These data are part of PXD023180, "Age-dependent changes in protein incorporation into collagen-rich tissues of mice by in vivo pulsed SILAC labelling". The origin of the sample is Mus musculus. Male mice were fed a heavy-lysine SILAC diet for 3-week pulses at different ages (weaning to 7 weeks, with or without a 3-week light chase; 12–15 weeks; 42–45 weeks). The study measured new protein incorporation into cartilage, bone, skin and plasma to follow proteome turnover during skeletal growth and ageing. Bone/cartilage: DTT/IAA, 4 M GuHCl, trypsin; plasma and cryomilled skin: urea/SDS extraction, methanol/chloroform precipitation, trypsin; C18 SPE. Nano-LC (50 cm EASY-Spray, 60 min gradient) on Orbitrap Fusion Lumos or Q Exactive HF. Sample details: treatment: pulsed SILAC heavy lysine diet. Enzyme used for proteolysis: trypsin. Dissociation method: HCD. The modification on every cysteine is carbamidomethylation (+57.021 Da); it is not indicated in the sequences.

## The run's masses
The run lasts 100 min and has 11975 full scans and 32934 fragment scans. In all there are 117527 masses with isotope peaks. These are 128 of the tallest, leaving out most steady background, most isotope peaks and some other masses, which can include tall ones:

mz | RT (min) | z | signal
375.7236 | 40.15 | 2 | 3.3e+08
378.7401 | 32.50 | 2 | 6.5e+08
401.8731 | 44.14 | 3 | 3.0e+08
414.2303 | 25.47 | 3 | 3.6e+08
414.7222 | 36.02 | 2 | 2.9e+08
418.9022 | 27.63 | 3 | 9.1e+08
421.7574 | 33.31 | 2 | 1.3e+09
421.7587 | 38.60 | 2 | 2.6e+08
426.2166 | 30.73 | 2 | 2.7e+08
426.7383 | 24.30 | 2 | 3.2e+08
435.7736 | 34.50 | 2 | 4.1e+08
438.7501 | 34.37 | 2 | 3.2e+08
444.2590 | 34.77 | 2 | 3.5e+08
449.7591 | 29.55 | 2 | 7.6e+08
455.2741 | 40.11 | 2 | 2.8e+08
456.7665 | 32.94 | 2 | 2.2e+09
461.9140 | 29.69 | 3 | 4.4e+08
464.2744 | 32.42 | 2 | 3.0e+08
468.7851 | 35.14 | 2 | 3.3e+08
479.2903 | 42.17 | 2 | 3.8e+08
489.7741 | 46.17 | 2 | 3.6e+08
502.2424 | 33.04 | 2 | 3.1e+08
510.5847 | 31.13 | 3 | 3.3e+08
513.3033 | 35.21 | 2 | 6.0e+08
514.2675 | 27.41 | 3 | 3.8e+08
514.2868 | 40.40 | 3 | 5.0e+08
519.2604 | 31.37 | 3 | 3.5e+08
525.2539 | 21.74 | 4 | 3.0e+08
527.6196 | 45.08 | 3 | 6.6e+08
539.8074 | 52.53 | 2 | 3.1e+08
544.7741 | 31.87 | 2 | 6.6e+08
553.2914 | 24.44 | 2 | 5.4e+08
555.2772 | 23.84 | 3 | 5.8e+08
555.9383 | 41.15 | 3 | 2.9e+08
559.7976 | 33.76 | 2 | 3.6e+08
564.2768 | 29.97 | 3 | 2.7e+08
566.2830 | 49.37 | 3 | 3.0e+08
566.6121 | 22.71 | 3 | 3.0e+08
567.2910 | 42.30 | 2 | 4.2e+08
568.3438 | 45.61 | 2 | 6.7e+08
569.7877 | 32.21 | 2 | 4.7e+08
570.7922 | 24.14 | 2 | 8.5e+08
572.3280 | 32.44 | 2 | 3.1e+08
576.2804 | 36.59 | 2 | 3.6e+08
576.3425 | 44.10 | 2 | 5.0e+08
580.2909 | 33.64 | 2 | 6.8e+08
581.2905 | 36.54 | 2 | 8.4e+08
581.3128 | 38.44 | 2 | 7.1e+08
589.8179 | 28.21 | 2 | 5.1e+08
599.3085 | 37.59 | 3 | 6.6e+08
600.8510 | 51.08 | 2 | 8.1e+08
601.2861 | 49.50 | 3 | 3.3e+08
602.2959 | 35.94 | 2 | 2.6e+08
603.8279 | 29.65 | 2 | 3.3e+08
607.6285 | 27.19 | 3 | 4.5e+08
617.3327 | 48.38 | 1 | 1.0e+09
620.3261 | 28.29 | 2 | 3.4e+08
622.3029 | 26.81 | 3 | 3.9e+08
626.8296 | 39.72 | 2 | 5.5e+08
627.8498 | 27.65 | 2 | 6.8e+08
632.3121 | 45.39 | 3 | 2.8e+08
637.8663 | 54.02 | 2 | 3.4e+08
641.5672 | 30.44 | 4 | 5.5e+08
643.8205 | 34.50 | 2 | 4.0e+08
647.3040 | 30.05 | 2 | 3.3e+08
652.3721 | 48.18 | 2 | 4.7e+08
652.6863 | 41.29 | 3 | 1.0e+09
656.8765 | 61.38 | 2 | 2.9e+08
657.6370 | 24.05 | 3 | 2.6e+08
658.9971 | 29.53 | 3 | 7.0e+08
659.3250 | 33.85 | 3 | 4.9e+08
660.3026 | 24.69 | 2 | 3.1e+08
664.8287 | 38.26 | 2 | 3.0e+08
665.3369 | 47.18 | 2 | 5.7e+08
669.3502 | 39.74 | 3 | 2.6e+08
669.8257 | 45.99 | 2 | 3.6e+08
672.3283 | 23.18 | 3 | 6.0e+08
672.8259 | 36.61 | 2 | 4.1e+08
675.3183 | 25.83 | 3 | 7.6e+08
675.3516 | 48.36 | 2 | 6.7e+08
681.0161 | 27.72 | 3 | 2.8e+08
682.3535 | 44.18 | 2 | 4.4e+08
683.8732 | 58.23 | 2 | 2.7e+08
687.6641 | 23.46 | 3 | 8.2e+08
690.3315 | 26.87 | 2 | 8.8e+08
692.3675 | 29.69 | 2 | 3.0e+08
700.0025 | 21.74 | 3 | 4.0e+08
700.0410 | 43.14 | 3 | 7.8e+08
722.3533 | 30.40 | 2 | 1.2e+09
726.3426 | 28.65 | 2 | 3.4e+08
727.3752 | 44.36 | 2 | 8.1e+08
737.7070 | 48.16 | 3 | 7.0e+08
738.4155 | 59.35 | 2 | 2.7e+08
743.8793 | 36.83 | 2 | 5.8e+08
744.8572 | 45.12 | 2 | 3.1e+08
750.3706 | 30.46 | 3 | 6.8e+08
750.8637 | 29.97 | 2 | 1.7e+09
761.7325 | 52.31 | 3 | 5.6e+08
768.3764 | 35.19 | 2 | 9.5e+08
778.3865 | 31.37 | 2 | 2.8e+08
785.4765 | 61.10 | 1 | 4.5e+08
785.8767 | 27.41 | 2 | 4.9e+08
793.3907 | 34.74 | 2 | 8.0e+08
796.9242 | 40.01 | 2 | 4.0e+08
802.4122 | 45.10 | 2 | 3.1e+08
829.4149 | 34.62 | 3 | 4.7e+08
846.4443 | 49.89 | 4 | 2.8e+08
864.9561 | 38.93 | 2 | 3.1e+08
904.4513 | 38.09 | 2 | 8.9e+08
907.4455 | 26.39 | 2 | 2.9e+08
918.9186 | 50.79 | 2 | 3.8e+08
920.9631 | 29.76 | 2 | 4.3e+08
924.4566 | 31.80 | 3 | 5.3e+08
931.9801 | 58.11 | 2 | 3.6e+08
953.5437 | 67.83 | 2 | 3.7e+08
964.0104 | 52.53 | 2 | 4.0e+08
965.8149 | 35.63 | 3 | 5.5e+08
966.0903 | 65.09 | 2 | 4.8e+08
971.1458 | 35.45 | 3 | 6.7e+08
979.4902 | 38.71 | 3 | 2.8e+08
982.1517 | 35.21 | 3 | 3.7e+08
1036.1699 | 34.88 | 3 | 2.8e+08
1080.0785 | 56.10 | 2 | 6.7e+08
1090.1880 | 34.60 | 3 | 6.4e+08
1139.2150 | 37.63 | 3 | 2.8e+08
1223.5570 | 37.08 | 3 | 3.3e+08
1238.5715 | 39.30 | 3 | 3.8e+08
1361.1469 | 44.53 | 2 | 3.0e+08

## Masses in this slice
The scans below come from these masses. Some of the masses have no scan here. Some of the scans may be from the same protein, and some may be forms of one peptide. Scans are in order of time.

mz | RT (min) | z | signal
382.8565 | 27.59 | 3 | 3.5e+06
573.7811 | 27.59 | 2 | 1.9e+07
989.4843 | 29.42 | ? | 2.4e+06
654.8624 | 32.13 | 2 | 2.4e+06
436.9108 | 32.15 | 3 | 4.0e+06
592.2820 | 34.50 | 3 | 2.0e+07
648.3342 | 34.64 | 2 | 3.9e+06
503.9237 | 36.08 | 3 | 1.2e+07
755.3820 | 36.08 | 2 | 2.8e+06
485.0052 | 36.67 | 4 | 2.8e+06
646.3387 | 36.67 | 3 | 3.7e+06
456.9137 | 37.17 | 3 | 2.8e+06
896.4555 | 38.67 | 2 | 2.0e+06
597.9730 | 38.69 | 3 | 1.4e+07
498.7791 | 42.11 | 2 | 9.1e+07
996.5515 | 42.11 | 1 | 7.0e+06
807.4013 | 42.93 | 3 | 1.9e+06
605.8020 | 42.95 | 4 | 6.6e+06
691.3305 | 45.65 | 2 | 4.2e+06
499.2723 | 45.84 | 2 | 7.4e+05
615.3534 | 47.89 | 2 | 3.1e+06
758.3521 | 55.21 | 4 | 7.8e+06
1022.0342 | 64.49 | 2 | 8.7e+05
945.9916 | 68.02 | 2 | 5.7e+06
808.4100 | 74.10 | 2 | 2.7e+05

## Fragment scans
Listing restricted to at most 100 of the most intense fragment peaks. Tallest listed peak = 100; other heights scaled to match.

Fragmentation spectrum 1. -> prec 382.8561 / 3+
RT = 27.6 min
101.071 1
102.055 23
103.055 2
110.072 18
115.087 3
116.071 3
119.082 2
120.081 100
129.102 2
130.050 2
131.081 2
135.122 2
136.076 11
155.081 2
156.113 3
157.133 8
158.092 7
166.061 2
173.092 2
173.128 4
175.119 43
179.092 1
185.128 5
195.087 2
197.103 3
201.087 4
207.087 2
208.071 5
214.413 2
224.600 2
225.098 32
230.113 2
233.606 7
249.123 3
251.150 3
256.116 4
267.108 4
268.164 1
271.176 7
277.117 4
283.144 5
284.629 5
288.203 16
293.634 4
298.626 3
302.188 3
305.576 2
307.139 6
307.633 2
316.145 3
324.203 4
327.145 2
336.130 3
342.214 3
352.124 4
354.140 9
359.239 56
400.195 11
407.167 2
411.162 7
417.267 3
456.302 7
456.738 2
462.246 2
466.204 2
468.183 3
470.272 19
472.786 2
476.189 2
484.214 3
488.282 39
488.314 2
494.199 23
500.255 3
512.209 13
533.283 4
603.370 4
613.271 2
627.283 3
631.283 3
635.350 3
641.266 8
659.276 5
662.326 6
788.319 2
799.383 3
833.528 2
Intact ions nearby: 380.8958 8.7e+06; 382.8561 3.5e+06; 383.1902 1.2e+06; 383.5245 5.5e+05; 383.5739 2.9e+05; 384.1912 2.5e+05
First choice: SHEGTFEAIR (confidence 0.99)
Protein: Collagen alpha-2(VI) chain (Col6a2, Q02788)
Assigned peaks: 102.055 -> imm E, 110.072 -> imm H, 120.081 -> imm F, 157.133 -> internal AI-28, 158.092 -> y1-17, 173.092 -> internal EA-28, 175.119 -> y1, 185.128 -> internal AI, 197.103 -> a2, 201.087 -> internal EA, 207.087 -> b2-18, 225.098 -> b2, 249.123 -> internal TF, 267.108 -> internal HE, 271.176 -> y2-17, 277.117 -> internal FE, 288.203 -> y2, 336.130 -> b3-18, 342.214 -> y3-17, 354.140 -> b3, 359.239 -> y3, 411.162 -> b4, 470.272 -> y4-18, 484.214 -> a5, 488.282 -> y4, 494.199 -> b5-18, 512.209 -> b5, 631.283 -> a6, 635.350 -> y5, 641.266 -> b6-18, 659.276 -> b6, 788.319 -> b7

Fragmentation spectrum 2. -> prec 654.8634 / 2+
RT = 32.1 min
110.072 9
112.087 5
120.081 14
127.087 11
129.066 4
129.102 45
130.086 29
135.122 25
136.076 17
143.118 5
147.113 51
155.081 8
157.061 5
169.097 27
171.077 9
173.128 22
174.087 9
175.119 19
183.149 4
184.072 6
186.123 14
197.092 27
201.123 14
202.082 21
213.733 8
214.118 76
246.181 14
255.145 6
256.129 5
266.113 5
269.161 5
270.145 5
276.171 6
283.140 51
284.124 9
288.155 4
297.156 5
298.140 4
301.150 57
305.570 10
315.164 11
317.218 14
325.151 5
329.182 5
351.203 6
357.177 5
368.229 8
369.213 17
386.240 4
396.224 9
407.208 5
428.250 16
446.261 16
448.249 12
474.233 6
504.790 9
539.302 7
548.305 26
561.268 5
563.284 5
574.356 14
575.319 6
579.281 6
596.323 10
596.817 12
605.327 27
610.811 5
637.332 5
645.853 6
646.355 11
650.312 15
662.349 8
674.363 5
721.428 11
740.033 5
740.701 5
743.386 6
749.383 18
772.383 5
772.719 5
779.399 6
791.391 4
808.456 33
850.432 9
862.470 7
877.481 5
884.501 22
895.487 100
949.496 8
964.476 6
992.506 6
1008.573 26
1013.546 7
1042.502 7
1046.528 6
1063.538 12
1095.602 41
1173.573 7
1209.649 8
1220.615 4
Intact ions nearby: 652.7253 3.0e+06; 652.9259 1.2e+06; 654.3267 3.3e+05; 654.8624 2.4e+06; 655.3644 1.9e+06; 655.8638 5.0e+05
First choice: VNSLSSFKEAVK (confidence 0.99)
Protein: Collagen alpha-2(VI) chain (Col6a2, Q02788)
Assigned peaks: 120.081 -> imm F, 129.102 -> y1-18, 130.086 -> y1-17, 147.113 -> y1, 173.128 -> internal SL-28, 174.087 -> internal NS-28, 184.072 -> internal NS-18, 186.123 -> a2, 197.092 -> b2-17, 201.123 -> internal SL, 202.082 -> internal NS, 214.118 -> b2, 246.181 -> y2, 270.145 -> internal SLS-18, 276.171 -> internal FK, 283.140 -> b3-18, 284.124 -> b3-17, 288.155 -> internal SLS, 297.156 -> internal NSL-18, 301.150 -> b3, 315.164 -> internal NSL, 317.218 -> y3, 329.182 -> internal KEA, 396.224 -> b4-18, 428.250 -> y4-18, 446.261 -> y4, 448.249 -> y8^2, 504.790 -> y9^2, 539.302 -> y10-18^2, 548.305 -> y10^2, 574.356 -> y5, 596.323 -> y11-18^2, 596.817 -> y11-17^2, 605.327 -> y11^2, 645.853 -> precursor-18^2, 721.428 -> y6, 808.456 -> y7, 877.481 -> y8-18, 895.487 -> y8, 992.506 -> b9, 1008.573 -> y9, 1063.538 -> b10, 1095.602 -> y10, 1209.649 -> y11

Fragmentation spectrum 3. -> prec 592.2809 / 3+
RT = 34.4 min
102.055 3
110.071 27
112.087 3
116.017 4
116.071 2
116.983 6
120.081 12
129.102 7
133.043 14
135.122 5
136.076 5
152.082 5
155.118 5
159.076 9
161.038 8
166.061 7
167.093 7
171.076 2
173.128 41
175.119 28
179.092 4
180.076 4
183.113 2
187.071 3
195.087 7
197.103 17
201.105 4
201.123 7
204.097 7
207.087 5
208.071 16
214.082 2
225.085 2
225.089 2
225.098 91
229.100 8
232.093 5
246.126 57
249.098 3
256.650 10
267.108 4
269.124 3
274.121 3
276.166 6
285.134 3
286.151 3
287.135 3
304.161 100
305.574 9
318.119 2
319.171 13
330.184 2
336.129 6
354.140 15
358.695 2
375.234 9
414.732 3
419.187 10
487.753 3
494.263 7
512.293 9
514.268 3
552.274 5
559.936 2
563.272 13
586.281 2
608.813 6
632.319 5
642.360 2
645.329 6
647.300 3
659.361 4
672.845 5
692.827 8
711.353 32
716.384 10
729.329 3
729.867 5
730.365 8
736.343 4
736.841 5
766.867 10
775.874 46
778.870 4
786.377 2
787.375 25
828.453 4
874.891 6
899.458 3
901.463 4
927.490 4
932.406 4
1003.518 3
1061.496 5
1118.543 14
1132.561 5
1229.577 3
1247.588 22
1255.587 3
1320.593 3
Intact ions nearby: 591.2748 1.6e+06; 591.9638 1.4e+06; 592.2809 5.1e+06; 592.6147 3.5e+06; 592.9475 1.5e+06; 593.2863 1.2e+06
Relative to scan 1, this peptide measures about 628.27 Da heavier. Recurring here: scan 1's b2, b3 and y1.
First choice: SHEGTFEAIRLDDER (confidence 0.99)
Protein: Collagen alpha-2(VI) chain (Col6a2, Q02788)
Assigned peaks: 102.055 -> imm E, 110.071 -> imm H, 112.087 -> imm R-17, 120.081 -> imm F, 159.076 -> internal GT, 175.119 -> y1, 187.071 -> internal EG, 197.103 -> a2, 207.087 -> b2-18, 225.098 -> b2, 249.098 -> internal HE-18, 267.108 -> internal HE, 286.151 -> y2-18, 287.135 -> y2-17, 304.161 -> y2, 336.129 -> b3-18, 354.140 -> b3, 419.187 -> y3, 494.263 -> y8^2, 563.272 -> y14^3, 586.281 -> precursor-18^3, 632.319 -> y10^2, 647.300 -> y5, 711.353 -> y12^2, 736.343 -> b13^2, 736.841 -> b13^2 M+1, 766.867 -> y13-18^2, 775.874 -> y13^2, 786.377 -> y6-17, 899.458 -> y7-17

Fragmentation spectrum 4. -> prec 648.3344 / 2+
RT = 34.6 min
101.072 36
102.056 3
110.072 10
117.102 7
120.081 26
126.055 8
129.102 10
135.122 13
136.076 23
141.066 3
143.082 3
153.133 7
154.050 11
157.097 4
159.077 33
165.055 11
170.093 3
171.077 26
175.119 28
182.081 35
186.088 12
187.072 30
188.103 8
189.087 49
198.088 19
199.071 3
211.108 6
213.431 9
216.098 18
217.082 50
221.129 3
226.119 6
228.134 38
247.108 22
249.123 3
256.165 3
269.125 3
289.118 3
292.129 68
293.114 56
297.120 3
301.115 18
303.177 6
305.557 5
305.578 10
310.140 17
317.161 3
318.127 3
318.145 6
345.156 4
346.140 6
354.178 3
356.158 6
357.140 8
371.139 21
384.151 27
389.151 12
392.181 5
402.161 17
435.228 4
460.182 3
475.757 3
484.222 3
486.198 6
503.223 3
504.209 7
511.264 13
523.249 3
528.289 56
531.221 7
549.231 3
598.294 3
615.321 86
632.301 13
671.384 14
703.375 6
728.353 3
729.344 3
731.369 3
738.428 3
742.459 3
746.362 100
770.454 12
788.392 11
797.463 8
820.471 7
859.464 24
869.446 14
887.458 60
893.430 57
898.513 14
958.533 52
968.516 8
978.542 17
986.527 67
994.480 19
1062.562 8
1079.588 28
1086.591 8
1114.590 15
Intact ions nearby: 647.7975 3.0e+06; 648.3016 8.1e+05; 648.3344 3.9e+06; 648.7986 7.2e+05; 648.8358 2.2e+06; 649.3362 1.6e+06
First choice: SETGTRVGVVQY (confidence 0.99)
Protein: Collagen alpha-2(VI) chain (Col6a2, Q02788)
Assigned peaks: 101.072 -> imm Q, 102.056 -> imm E, 136.076 -> imm Y, 182.081 -> y1, 189.087 -> a2, 199.071 -> b2-18, 217.082 -> b2, 256.165 -> internal VGV, 292.129 -> y2-18, 293.114 -> y2-17, 310.140 -> y2, 318.127 -> b3, 357.140 -> b4-18, 392.181 -> y3-17, 435.228 -> b9-18^2, 632.301 -> b6, 703.375 -> a7, 731.369 -> b7, 788.392 -> b8, 820.471 -> y7, 859.464 -> a9, 869.446 -> b9-18, 887.458 -> b9, 958.533 -> a10, 968.516 -> b10-18, 978.542 -> y9, 986.527 -> b10, 1062.562 -> y10-17, 1079.588 -> y10, 1086.591 -> a11, 1114.590 -> b11

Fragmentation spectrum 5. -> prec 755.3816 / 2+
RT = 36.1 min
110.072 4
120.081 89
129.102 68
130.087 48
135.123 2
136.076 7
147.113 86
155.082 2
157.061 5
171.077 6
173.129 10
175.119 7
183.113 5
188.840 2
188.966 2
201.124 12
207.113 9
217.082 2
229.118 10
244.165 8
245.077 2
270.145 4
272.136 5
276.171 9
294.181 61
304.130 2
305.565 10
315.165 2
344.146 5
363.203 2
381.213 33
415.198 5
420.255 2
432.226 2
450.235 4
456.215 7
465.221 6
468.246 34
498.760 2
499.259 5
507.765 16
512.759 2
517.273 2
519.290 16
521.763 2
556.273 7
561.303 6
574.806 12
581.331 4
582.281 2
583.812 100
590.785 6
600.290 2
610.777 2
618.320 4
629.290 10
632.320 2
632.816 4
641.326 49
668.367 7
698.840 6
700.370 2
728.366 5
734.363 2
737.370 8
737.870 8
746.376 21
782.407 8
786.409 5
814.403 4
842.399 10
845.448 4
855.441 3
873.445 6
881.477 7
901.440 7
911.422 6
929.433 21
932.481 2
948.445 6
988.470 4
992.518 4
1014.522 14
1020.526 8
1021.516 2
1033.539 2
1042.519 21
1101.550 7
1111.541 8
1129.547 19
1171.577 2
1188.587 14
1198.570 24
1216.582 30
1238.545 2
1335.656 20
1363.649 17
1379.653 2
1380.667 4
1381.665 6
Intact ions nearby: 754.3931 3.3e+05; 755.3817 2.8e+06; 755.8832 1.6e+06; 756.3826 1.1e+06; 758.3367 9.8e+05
First choice: LDDERVNSLSSFK (confidence 0.99)
Protein: Collagen alpha-2(VI) chain (Col6a2, Q02788)
Assigned peaks: 120.081 -> imm F, 129.102 -> y1-18, 130.087 -> y1-17, 147.113 -> y1, 201.124 -> a2, 217.082 -> internal DE-28, 229.118 -> b2, 245.077 -> internal DE, 276.171 -> y2-18, 294.181 -> y2, 315.165 -> internal NSL, 344.146 -> b3, 363.203 -> y3-18, 381.213 -> y3, 450.235 -> y4-18, 456.215 -> b8-18^2, 465.221 -> b8^2, 468.246 -> y4, 499.259 -> internal ERVN, 512.759 -> b9-18^2, 519.290 -> y9^2, 521.763 -> b9^2, 556.273 -> b10-18^2, 574.806 -> y10-18^2, 581.331 -> y5, 583.812 -> y10^2, 629.290 -> b5, 632.320 -> y11-18^2, 632.816 -> y11-17^2, 641.326 -> y11^2, 668.367 -> y6, 698.840 -> y12^2, 746.376 -> precursor-18^2, 782.407 -> y7, 814.403 -> a7, 842.399 -> b7, 881.477 -> y8, 901.440 -> a8, 911.422 -> b8-18, 929.433 -> b8, 1014.522 -> a9, 1042.519 -> b9, 1101.550 -> a10, 1111.541 -> b10-18, 1129.547 -> b10, 1188.587 -> a11, 1198.570 -> b11-18, 1216.582 -> b11, 1335.656 -> a12, 1363.649 -> b12, 1379.653 -> y12-17

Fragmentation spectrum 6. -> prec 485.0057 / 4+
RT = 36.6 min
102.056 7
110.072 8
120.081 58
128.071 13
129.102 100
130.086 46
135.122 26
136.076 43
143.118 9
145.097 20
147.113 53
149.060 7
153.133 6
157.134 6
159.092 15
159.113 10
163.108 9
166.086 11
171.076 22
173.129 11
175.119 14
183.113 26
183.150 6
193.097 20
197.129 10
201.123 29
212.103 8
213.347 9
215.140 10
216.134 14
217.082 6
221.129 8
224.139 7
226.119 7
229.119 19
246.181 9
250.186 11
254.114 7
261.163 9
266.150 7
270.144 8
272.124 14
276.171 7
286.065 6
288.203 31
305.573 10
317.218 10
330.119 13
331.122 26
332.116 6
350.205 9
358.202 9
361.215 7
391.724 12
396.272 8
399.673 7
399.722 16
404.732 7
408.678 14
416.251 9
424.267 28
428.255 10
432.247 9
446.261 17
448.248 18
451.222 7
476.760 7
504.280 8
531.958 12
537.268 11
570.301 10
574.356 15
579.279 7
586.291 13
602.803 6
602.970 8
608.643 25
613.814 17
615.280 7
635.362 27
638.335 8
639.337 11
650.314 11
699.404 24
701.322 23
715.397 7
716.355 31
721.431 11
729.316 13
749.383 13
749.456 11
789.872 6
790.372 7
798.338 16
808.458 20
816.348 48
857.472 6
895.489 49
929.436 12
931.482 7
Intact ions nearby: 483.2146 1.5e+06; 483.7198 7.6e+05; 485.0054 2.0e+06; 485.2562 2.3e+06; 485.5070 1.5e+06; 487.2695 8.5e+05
Compared with scan 5, this peptide measures about 427.25 Da heavier. Shared peaks include that scan's b2, b8 and y1. Shifted by that mass: scan 5's y2 to 721.431 (y6 here), y3 to 808.458 (y7 here), y4 to 895.489 (y8 here).
First choice: LDDERVNSLSSFKEAVK (confidence 0.99)
Protein: Collagen alpha-2(VI) chain (Col6a2, Q02788)
Assigned peaks: 102.056 -> imm E, 120.081 -> imm F, 129.102 -> y1-18, 130.086 -> y1-17, 147.113 -> y1, 159.113 -> y3^2, 201.123 -> a2, 229.119 -> b2, 246.181 -> y2, 317.218 -> y3, 361.215 -> y6^2, 404.732 -> y7^2, 428.255 -> y4-18, 446.261 -> y4, 448.248 -> y8^2, 531.958 -> y14^3, 570.301 -> y15^3, 574.356 -> y5, 608.643 -> y16^3, 721.431 -> y6, 808.458 -> y7, 895.489 -> y8, 929.436 -> b8

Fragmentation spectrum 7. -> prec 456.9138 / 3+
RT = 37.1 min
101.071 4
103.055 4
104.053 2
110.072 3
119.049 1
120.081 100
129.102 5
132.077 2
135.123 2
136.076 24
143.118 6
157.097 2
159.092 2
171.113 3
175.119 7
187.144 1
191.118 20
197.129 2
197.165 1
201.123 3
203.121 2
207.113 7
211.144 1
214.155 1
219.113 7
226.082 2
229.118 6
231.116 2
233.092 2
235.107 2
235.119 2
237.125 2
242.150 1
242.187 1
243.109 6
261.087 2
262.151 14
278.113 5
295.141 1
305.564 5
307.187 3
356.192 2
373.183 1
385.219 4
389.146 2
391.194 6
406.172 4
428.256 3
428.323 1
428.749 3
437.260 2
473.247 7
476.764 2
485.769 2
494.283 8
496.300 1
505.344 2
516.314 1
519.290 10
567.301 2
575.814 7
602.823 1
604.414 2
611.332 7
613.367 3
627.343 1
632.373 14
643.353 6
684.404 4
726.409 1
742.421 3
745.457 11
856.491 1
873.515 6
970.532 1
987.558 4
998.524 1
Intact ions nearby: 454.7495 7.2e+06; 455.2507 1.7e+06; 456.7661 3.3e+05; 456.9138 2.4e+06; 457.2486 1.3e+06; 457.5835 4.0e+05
First choice: FAYNQLIKESR (confidence 0.99)
Protein: Collagen alpha-2(VI) chain (Col6a2, Q02788)
Assigned peaks: 101.071 -> imm Q, 120.081 -> imm F, 136.076 -> imm Y, 175.119 -> y1, 191.118 -> a2, 207.113 -> internal AY-28, 214.155 -> internal QL-28, 219.113 -> b2, 235.107 -> internal AY, 242.150 -> internal QL, 242.187 -> internal IK, 243.109 -> internal NQ, 262.151 -> y2, 278.113 -> internal YN, 356.192 -> internal NQL, 373.183 -> y3-18, 391.194 -> y3, 406.172 -> internal YNQ, 428.256 -> y7-18^2, 428.749 -> y7-17^2, 437.260 -> y7^2, 485.769 -> y8-17^2, 494.283 -> y8^2, 519.290 -> y4, 567.301 -> y9-17^2, 575.814 -> y9^2, 602.823 -> y10-17^2, 611.332 -> y10^2, 632.373 -> y5, 745.457 -> y6, 856.491 -> y7-17, 873.515 -> y7, 970.532 -> y8-17, 987.558 -> y8

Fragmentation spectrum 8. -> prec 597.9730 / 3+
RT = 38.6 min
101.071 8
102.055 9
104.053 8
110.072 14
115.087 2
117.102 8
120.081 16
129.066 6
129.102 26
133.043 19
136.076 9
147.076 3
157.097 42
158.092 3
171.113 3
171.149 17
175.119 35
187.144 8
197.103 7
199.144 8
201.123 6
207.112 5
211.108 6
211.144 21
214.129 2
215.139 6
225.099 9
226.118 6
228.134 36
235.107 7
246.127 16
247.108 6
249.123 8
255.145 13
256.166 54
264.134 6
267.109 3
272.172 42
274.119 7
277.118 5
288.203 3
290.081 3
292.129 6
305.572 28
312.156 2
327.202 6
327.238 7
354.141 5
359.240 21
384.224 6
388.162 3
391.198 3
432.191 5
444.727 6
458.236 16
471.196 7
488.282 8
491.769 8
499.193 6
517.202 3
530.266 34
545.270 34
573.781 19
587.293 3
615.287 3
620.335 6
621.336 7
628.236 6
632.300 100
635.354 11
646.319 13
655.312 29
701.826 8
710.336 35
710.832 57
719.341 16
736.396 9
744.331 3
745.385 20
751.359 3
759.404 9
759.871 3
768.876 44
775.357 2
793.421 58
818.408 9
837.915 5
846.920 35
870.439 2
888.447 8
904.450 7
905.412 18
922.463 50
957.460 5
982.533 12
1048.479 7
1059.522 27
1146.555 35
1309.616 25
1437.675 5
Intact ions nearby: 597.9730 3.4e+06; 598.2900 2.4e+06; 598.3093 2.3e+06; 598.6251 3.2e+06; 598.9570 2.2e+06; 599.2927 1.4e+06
Relative to scan 1, the neutral mass is about 645.35 Da heavier. Shared peaks include that scan's y1, y2, y3, y4 and y5. Shifted by that mass: that scan's b2 to 870.439 (b8 here).
First choice: VGVVQYSHEGTFEAIR (confidence 0.99)
Protein: Collagen alpha-2(VI) chain (Col6a2, Q02788)
Assigned peaks: 101.071 -> imm Q, 102.055 -> imm E, 110.072 -> imm H, 120.081 -> imm F, 129.102 -> a2, 136.076 -> imm Y, 157.097 -> b2, 158.092 -> y1-17, 171.149 -> internal VV-28, 175.119 -> y1, 197.103 -> internal SH-28, 199.144 -> internal VV, 225.099 -> internal SH, 228.134 -> internal VQ, 249.123 -> internal TF, 256.166 -> b3, 264.134 -> internal QY-28, 267.109 -> internal HE, 277.118 -> internal FE, 288.203 -> y2, 292.129 -> internal QY, 327.202 -> internal VVQ, 354.141 -> internal SHE, 359.240 -> y3, 384.224 -> internal GVVQ, 388.162 -> internal YSH, 391.198 -> internal VQY, 488.282 -> y4, 517.202 -> internal YSHE, 530.266 -> y9^2, 573.781 -> y10^2, 635.354 -> y5, 655.312 -> y11^2, 710.336 -> y12-18^2, 710.832 -> y12-17^2, 719.341 -> y12^2, 736.396 -> y6, 759.871 -> y13-18^2, 768.876 -> y13^2, 793.421 -> y7, 818.408 -> y14^2, 837.915 -> y15-18^2, 846.920 -> y15^2, 870.439 -> b8, 904.450 -> y8-18, 922.463 -> y8, 1059.522 -> y9, 1146.555 -> y10, 1309.616 -> y11, 1437.675 -> y12
Another precursor seems to contribute: MGKDITLECISSGEPR (3+), giving 272.172 -> y2, 432.191 -> b4, 458.236 -> y4, 545.270 -> y5, 632.300 -> y6, 646.319 -> b6, 745.385 -> y7, 759.404 -> b7, 888.447 -> b8, 905.412 -> y8, 1048.479 -> b9

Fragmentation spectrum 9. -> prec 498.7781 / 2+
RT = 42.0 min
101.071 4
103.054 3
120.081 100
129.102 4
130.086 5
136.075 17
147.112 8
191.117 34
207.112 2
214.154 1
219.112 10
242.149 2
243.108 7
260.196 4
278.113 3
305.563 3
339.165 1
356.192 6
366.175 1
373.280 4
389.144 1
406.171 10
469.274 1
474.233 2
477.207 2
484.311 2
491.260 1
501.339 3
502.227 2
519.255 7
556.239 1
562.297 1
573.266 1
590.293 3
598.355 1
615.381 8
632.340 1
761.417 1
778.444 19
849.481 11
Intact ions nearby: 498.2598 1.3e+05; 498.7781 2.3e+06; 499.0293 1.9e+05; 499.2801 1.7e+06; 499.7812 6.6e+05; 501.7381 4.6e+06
Against scan 7, the neutral mass is about 372.18 Da lighter. The peaks in common include that scan's b2. Shifted by that mass: scan 7's y4 to 147.112 (y1 here), y5 to 260.196 (y2 here), y6 to 373.280 (y3 here), y7 to 501.339 (y4 here), y8 to 615.381 (y5 here).
First choice: FAYNQLIK (confidence 0.99)
Protein: Collagen alpha-2(VI) chain (Col6a2, Q02788)
Assigned peaks: 101.071 -> imm Q, 120.081 -> imm F, 129.102 -> y1-18, 130.086 -> y1-17, 136.075 -> imm Y, 147.112 -> y1, 191.117 -> a2, 214.154 -> internal QL-28, 219.112 -> b2, 242.149 -> internal QL, 243.108 -> internal NQ, 260.196 -> y2, 278.113 -> internal YN, 356.192 -> internal NQL, 373.280 -> y3, 406.171 -> internal YNQ, 469.274 -> internal NQLI, 477.207 -> internal AYNQ, 484.311 -> y4-17, 501.339 -> y4, 519.255 -> internal YNQL, 598.355 -> y5-17, 615.381 -> y5, 761.417 -> y6-17, 778.444 -> y6, 849.481 -> y7

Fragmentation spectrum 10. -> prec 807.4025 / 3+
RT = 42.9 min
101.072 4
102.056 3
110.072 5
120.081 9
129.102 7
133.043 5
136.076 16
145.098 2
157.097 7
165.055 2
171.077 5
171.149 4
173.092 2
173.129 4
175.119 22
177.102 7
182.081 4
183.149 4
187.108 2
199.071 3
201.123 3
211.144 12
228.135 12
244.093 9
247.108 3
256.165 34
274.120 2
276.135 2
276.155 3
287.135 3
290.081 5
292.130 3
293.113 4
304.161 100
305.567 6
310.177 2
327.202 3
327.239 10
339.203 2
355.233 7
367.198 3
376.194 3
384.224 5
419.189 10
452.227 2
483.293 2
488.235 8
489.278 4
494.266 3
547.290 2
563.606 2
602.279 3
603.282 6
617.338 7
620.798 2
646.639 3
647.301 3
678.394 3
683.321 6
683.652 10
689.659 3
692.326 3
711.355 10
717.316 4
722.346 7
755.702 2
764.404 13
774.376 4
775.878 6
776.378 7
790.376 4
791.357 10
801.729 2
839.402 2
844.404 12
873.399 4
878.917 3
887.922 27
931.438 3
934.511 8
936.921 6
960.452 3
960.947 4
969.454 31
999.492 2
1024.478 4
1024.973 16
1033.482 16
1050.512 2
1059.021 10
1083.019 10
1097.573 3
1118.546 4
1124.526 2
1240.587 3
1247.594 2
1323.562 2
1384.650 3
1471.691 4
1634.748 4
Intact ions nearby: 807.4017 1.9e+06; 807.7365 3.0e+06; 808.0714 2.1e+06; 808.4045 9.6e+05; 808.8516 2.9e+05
Against scan 8, the neutral mass is about 628.29 Da heavier. Recurring here: scan 8's b2, b3 and y1. Shifted by that mass, divided by the ion's charge: scan 8's y9^2 to 844.404 (y14^2 here), y10^2 to 887.922 (y15^2 here), y11^2 to 969.454 (y16^2 here), y12^2 to 1033.482 (y17^2 here), y13^2 to 1083.019 (y18^2 here).
First choice: VGVVQYSHEGTFEAIRLDDER (confidence 0.99)
Protein: Collagen alpha-2(VI) chain (Col6a2, Q02788)
Assigned peaks: 101.072 -> imm Q, 102.056 -> imm E, 110.072 -> imm H, 120.081 -> imm F, 129.102 -> a2, 136.076 -> imm Y, 157.097 -> b2, 175.119 -> y1, 228.135 -> internal VQ, 256.165 -> b3, 287.135 -> y2-17, 292.130 -> internal QY, 304.161 -> y2, 327.202 -> internal VVQ, 327.239 -> a4, 355.233 -> b4, 384.224 -> internal GVVQ, 419.189 -> y3, 483.293 -> b5, 494.266 -> y8^2, 647.301 -> y5, 711.355 -> y12^2, 722.346 -> y18^3, 774.376 -> y20^3, 775.878 -> y13^2, 776.378 -> y13^2 M+1, 801.729 -> precursor-17^3, 844.404 -> y14^2, 878.917 -> y15-18^2, 887.922 -> y15^2, 960.452 -> y16-18^2, 960.947 -> y16-17^2, 969.454 -> y16^2, 999.492 -> b9, 1024.478 -> y17-18^2, 1024.973 -> y17-17^2, 1033.482 -> y17^2, 1050.512 -> b19-17^2, 1059.021 -> b19^2, 1083.019 -> y18^2

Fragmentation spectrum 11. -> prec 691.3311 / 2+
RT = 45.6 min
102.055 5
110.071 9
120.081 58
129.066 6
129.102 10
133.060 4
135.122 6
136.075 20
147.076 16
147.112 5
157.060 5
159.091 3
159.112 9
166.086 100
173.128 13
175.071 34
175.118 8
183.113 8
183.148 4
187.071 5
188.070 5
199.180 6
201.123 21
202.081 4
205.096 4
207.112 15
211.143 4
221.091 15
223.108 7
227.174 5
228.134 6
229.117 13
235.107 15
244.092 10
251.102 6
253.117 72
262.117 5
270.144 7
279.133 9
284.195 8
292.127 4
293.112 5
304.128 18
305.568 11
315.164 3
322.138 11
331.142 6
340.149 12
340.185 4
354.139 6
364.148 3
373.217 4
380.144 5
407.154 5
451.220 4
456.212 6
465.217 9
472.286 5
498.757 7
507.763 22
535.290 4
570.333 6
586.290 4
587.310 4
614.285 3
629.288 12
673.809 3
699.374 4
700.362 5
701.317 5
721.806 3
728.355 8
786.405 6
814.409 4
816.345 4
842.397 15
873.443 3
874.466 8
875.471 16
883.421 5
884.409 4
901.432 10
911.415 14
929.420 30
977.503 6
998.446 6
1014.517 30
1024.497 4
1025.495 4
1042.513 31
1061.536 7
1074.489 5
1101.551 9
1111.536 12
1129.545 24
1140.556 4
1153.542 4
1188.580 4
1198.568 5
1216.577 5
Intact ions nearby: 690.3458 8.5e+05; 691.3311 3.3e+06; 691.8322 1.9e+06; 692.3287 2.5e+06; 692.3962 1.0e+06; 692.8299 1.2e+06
Against scan 5, the neutral mass is about 128.10 Da lighter. Recurring here: that scan's b2, b5, b7, b8, b8^2, b9, b10 and b11. Moved by the same mass: that scan's y2 to 166.086 (y1 here), y3 to 253.117 (y2 here), y4 to 340.149 (y3 here).
First choice: LDDERVNSLSSF (confidence 0.99)
Protein: Collagen alpha-2(VI) chain (Col6a2, Q02788)
Assigned peaks: 102.055 -> imm E, 120.081 -> imm F, 147.076 -> internal SS-28, 157.060 -> internal SS-18, 166.086 -> y1, 175.071 -> internal SS, 201.123 -> a2, 202.081 -> internal NS, 229.117 -> b2, 235.107 -> y2-18, 253.117 -> y2, 315.164 -> internal NSL, 322.138 -> y3-18, 340.149 -> y3, 456.212 -> b8-18^2, 465.217 -> b8^2, 629.288 -> b5, 700.362 -> a6, 728.355 -> b6, 842.397 -> b7, 901.432 -> a8, 911.415 -> b8-18, 929.420 -> b8, 1014.517 -> a9, 1024.497 -> b9-18, 1025.495 -> b9-17, 1042.513 -> b9, 1101.551 -> a10, 1111.536 -> b10-18, 1129.545 -> b10, 1153.542 -> y10, 1188.580 -> a11, 1198.568 -> b11-18, 1216.577 -> b11

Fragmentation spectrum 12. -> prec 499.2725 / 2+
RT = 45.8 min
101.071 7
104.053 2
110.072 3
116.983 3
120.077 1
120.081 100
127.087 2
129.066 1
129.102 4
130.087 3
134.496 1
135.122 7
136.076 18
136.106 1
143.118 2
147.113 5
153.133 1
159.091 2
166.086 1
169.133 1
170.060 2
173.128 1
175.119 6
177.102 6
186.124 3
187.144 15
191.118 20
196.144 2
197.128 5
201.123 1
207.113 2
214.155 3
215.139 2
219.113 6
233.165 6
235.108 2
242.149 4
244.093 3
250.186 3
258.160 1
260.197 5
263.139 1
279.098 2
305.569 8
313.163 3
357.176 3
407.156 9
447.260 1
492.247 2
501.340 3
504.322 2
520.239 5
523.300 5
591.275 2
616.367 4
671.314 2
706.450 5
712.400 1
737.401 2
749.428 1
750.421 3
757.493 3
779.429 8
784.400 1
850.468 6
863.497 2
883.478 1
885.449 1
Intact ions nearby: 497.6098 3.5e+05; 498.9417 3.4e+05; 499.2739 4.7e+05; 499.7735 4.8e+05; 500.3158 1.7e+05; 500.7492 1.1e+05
Against scan 9, this peptide measures about 0.99 Da heavier. Recurring here: that scan's b2, y1, y2 and y4. Shifted by that mass: scan 9's y5 to 616.367, y6 to 779.429, y7 to 850.468.
First choice: FAYN(deam)QLIK (confidence 0.90)
Protein: Collagen alpha-2(VI) chain (Col6a2, Q02788)
Assigned peaks: 101.071 -> imm Q, 120.081 -> imm F, 129.102 -> y1-18, 130.087 -> y1-17, 136.076 -> imm Y, 147.113 -> y1, 191.118 -> a2, 207.113 -> internal AY-28, 214.155 -> internal QL-28, 219.113 -> b2, 235.108 -> internal AY, 242.149 -> internal QL, 244.093 -> internal N(deam)Q, 260.197 -> y2, 279.098 -> internal YN(deam), 357.176 -> internal N(deam)QL, 407.156 -> internal YN(deam)Q, 501.340 -> y4, 520.239 -> internal YN(deam)QL, 616.367 -> y5, 779.429 -> y6, 850.468 -> y7

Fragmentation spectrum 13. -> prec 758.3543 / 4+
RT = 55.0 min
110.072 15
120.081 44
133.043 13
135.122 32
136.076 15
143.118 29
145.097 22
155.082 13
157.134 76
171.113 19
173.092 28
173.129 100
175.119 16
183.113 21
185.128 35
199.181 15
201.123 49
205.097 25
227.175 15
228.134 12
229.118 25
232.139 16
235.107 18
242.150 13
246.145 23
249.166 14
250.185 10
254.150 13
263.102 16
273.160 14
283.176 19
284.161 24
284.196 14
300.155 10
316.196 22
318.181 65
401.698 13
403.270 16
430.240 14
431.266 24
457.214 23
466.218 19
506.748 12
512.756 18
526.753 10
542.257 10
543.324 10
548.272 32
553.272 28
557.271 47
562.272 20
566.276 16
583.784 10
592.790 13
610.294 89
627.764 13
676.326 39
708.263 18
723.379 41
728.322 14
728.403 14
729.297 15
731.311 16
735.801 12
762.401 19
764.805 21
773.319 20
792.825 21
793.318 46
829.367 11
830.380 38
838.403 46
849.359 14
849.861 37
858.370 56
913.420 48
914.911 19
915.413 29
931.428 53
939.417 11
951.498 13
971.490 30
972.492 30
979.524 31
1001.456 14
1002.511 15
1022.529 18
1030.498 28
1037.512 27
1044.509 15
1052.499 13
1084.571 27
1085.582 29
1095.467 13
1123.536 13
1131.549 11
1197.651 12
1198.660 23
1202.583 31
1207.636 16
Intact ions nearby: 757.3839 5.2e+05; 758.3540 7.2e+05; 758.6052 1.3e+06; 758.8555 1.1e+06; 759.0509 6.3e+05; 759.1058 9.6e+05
First choice: ALCDRDVTVTAIGIGDMFHETHESENL (confidence 0.99)
Protein: Collagen alpha-2(VI) chain (Col6a2, Q02788)
Assigned peaks: 110.072 -> imm H, 120.081 -> imm F, 133.043 -> imm C(cam), 157.134 -> a2, 185.128 -> b2, 228.134 -> y2-18, 229.118 -> y2-17, 242.150 -> internal AIG, 246.145 -> y2, 284.196 -> internal IGI, 457.214 -> b8-18^2, 466.218 -> b8^2, 506.748 -> b9-18^2, 557.271 -> b10-18^2, 566.276 -> b10^2, 592.790 -> b11-18^2, 728.322 -> y6, 731.311 -> b6, 735.801 -> y12-18^2, 764.805 -> y13-17^2, 773.319 -> y13^2, 829.367 -> y7, 830.380 -> b7, 849.359 -> y15-18^2, 849.861 -> y15-17^2, 858.370 -> y15^2, 913.420 -> b8-18, 914.911 -> y16^2, 915.413 -> y16^2 M+1, 931.428 -> b8, 1030.498 -> b9, 1095.467 -> y9, 1131.549 -> b10, 1202.583 -> b11

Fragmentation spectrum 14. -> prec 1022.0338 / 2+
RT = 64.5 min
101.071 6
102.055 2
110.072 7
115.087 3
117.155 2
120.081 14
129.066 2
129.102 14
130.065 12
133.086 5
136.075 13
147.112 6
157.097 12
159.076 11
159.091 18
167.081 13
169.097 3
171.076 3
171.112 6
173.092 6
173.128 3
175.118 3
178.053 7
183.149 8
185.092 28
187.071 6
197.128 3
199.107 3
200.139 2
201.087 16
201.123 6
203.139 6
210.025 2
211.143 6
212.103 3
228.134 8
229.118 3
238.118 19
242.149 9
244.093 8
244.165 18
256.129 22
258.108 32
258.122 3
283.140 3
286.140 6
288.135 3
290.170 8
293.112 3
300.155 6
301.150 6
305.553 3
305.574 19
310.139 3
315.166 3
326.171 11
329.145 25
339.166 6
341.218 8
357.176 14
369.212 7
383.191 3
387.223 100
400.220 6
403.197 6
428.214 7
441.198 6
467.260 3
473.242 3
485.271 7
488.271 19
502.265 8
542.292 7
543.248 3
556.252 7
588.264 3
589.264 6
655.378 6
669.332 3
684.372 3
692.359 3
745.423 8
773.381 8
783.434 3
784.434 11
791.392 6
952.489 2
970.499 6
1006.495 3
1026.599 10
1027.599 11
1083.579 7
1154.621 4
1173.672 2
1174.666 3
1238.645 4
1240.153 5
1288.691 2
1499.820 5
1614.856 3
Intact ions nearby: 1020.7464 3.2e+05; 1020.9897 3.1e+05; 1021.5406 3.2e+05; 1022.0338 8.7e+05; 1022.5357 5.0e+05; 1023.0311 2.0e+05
First choice: EAVKNLEWIAGGTWTPSAL (confidence 0.99)
Protein: Collagen alpha-2(VI) chain (Col6a2, Q02788)
Assigned peaks: 102.055 -> a1, 159.091 -> imm W, 173.092 -> a2, 201.087 -> b2, 203.139 -> y2, 238.118 -> internal PSA-18, 242.149 -> internal IAG, 256.129 -> internal PSA, 286.140 -> internal TPS, 290.170 -> y3, 300.155 -> b3, 339.166 -> internal NLE-18, 357.176 -> internal NLE, 369.212 -> y4-18, 387.223 -> y4, 485.271 -> internal KNLE, 488.271 -> y5, 542.292 -> b5, 655.378 -> b6, 952.489 -> b8-18, 970.499 -> b8, 1083.579 -> b9, 1154.621 -> b10

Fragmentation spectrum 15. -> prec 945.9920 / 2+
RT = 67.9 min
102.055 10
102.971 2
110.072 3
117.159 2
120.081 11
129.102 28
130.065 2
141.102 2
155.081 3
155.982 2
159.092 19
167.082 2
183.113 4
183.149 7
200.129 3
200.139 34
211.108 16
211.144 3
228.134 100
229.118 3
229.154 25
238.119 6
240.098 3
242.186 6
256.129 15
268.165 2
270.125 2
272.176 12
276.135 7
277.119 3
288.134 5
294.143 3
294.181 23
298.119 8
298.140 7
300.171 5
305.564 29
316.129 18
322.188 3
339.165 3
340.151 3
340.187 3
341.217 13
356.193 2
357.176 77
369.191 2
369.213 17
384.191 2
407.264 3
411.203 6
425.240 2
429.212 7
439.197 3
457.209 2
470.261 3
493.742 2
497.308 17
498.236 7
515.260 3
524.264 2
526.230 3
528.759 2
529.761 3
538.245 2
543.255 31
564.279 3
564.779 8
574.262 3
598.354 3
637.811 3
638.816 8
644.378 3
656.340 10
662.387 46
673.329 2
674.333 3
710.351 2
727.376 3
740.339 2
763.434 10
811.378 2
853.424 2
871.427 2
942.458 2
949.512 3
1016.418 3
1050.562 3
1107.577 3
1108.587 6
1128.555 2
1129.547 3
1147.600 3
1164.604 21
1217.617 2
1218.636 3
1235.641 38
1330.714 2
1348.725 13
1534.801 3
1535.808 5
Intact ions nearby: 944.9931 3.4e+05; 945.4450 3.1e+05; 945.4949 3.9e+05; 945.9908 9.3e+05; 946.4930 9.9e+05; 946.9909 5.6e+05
First choice: NLEWIAGGTWTPSALKF (confidence 0.99)
Protein: Collagen alpha-2(VI) chain (Col6a2, Q02788)
Assigned peaks: 102.055 -> imm E, 120.081 -> imm F, 159.092 -> imm W, 200.139 -> a2, 211.108 -> b2-17, 228.134 -> b2, 238.119 -> internal PSA-18, 242.186 -> internal LK, 256.129 -> internal PSA, 270.125 -> internal TW-18, 272.176 -> internal WI-28, 288.134 -> internal TW, 294.181 -> y2, 298.119 -> internal EW-18, 300.171 -> internal WI, 316.129 -> internal EW, 339.165 -> b3-18, 340.151 -> b3-17, 357.176 -> b3, 369.213 -> internal PSAL, 407.264 -> y3, 411.203 -> internal LEW-18, 429.212 -> internal LEW, 497.308 -> internal PSALK, 515.260 -> a4, 526.230 -> b4-17, 543.255 -> b4, 644.378 -> y6-18, 656.340 -> b5, 662.387 -> y6, 710.351 -> b6-17, 727.376 -> b6, 763.434 -> y7, 942.458 -> b9, 949.512 -> y8, 1050.562 -> y9, 1107.577 -> y10, 1128.555 -> b10, 1164.604 -> y11, 1235.641 -> y12, 1330.714 -> y13-18, 1348.725 -> y13, 1534.801 -> y14, 1535.808 -> y14 M+1

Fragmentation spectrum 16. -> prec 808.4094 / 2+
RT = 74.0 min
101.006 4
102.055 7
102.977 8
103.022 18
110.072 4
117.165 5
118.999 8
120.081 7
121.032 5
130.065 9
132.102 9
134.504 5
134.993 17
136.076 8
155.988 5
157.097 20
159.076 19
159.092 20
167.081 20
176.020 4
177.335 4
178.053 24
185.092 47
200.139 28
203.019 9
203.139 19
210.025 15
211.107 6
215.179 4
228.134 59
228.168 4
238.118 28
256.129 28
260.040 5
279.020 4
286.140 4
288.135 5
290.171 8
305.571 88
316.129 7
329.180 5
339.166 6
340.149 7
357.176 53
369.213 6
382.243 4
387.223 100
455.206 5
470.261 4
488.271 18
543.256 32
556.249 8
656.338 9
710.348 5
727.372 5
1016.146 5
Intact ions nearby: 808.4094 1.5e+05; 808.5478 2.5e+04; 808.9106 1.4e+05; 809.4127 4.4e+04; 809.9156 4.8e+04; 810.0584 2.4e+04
Compared with scan 15, this peptide measures about 275.17 Da lighter. Shared peaks include that scan's b2, b3, b4, b5 and b6. Moved by the same mass: that scan's y3 to 132.102 (y1 here), y6 to 387.223 (y4 here), y7 to 488.271 (y5 here).
First choice: NLEWIAGGTWTPSAL (confidence 0.99)
Protein: Collagen alpha-2(VI) chain (Col6a2, Q02788)
Assigned peaks: 102.055 -> imm E, 132.102 -> y1, 157.097 -> internal PS-28, 159.076 -> internal GT, 159.092 -> imm W, 167.081 -> internal PS-18, 185.092 -> internal PS, 200.139 -> a2, 203.139 -> y2, 211.107 -> b2-17, 228.134 -> b2, 238.118 -> internal PSA-18, 256.129 -> internal PSA, 286.140 -> internal TPS, 288.135 -> internal TW, 290.171 -> y3, 316.129 -> internal EW, 329.180 -> a3, 339.166 -> b3-18, 340.149 -> b3-17, 357.176 -> b3, 369.213 -> y4-18, 387.223 -> y4, 470.261 -> y5-18, 488.271 -> y5, 543.256 -> b4, 656.338 -> b5, 710.348 -> b6-17, 727.372 -> b6

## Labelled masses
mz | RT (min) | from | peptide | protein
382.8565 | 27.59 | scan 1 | SHEGTFEAIR | Col6a2
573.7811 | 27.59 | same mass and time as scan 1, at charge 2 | SHEGTFEAIR | Col6a2
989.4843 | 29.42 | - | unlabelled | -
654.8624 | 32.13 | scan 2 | VNSLSSFKEAVK | Col6a2
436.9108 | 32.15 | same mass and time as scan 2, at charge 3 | VNSLSSFKEAVK | Col6a2
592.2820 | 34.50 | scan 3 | SHEGTFEAIRLDDER | Col6a2
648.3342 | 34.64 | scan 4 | SETGTRVGVVQY | Col6a2
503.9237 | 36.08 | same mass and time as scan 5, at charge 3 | LDDERVNSLSSFK | Col6a2
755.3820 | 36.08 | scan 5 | LDDERVNSLSSFK | Col6a2
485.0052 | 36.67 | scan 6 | LDDERVNSLSSFKEAVK | Col6a2
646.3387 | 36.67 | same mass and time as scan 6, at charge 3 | LDDERVNSLSSFKEAVK | Col6a2
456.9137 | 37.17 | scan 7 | FAYNQLIKESR | Col6a2
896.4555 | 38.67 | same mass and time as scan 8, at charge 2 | VGVVQYSHEGTFEAIR | Col6a2
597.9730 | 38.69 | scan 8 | VGVVQYSHEGTFEAIR | Col6a2
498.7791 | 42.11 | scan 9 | FAYNQLIK | Col6a2
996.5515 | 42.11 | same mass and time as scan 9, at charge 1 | FAYNQLIK | Col6a2
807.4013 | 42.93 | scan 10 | VGVVQYSHEGTFEAIRLDDER | Col6a2
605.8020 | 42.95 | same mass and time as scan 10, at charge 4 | VGVVQYSHEGTFEAIRLDDER | Col6a2
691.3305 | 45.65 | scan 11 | LDDERVNSLSSF | Col6a2
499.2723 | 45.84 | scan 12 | FAYN(deam)QLIK | Col6a2
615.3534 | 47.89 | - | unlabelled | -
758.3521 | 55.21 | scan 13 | ALCDRDVTVTAIGIGDMFHETHESENL | Col6a2
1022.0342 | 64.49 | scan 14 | EAVKNLEWIAGGTWTPSAL | Col6a2
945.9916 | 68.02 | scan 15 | NLEWIAGGTWTPSALKF | Col6a2
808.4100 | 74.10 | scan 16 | NLEWIAGGTWTPSAL | Col6a2

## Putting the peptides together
- Scans 1, 2, 3, 4, 5, 6, 7, 8, 9, 10, 11, 12, 13, 14, 15 and 16: 15 peptides of Collagen alpha-2(VI) chain (Col6a2, Q02788). These scans cover residues 669-734 and 761-787 of its 1034 residues.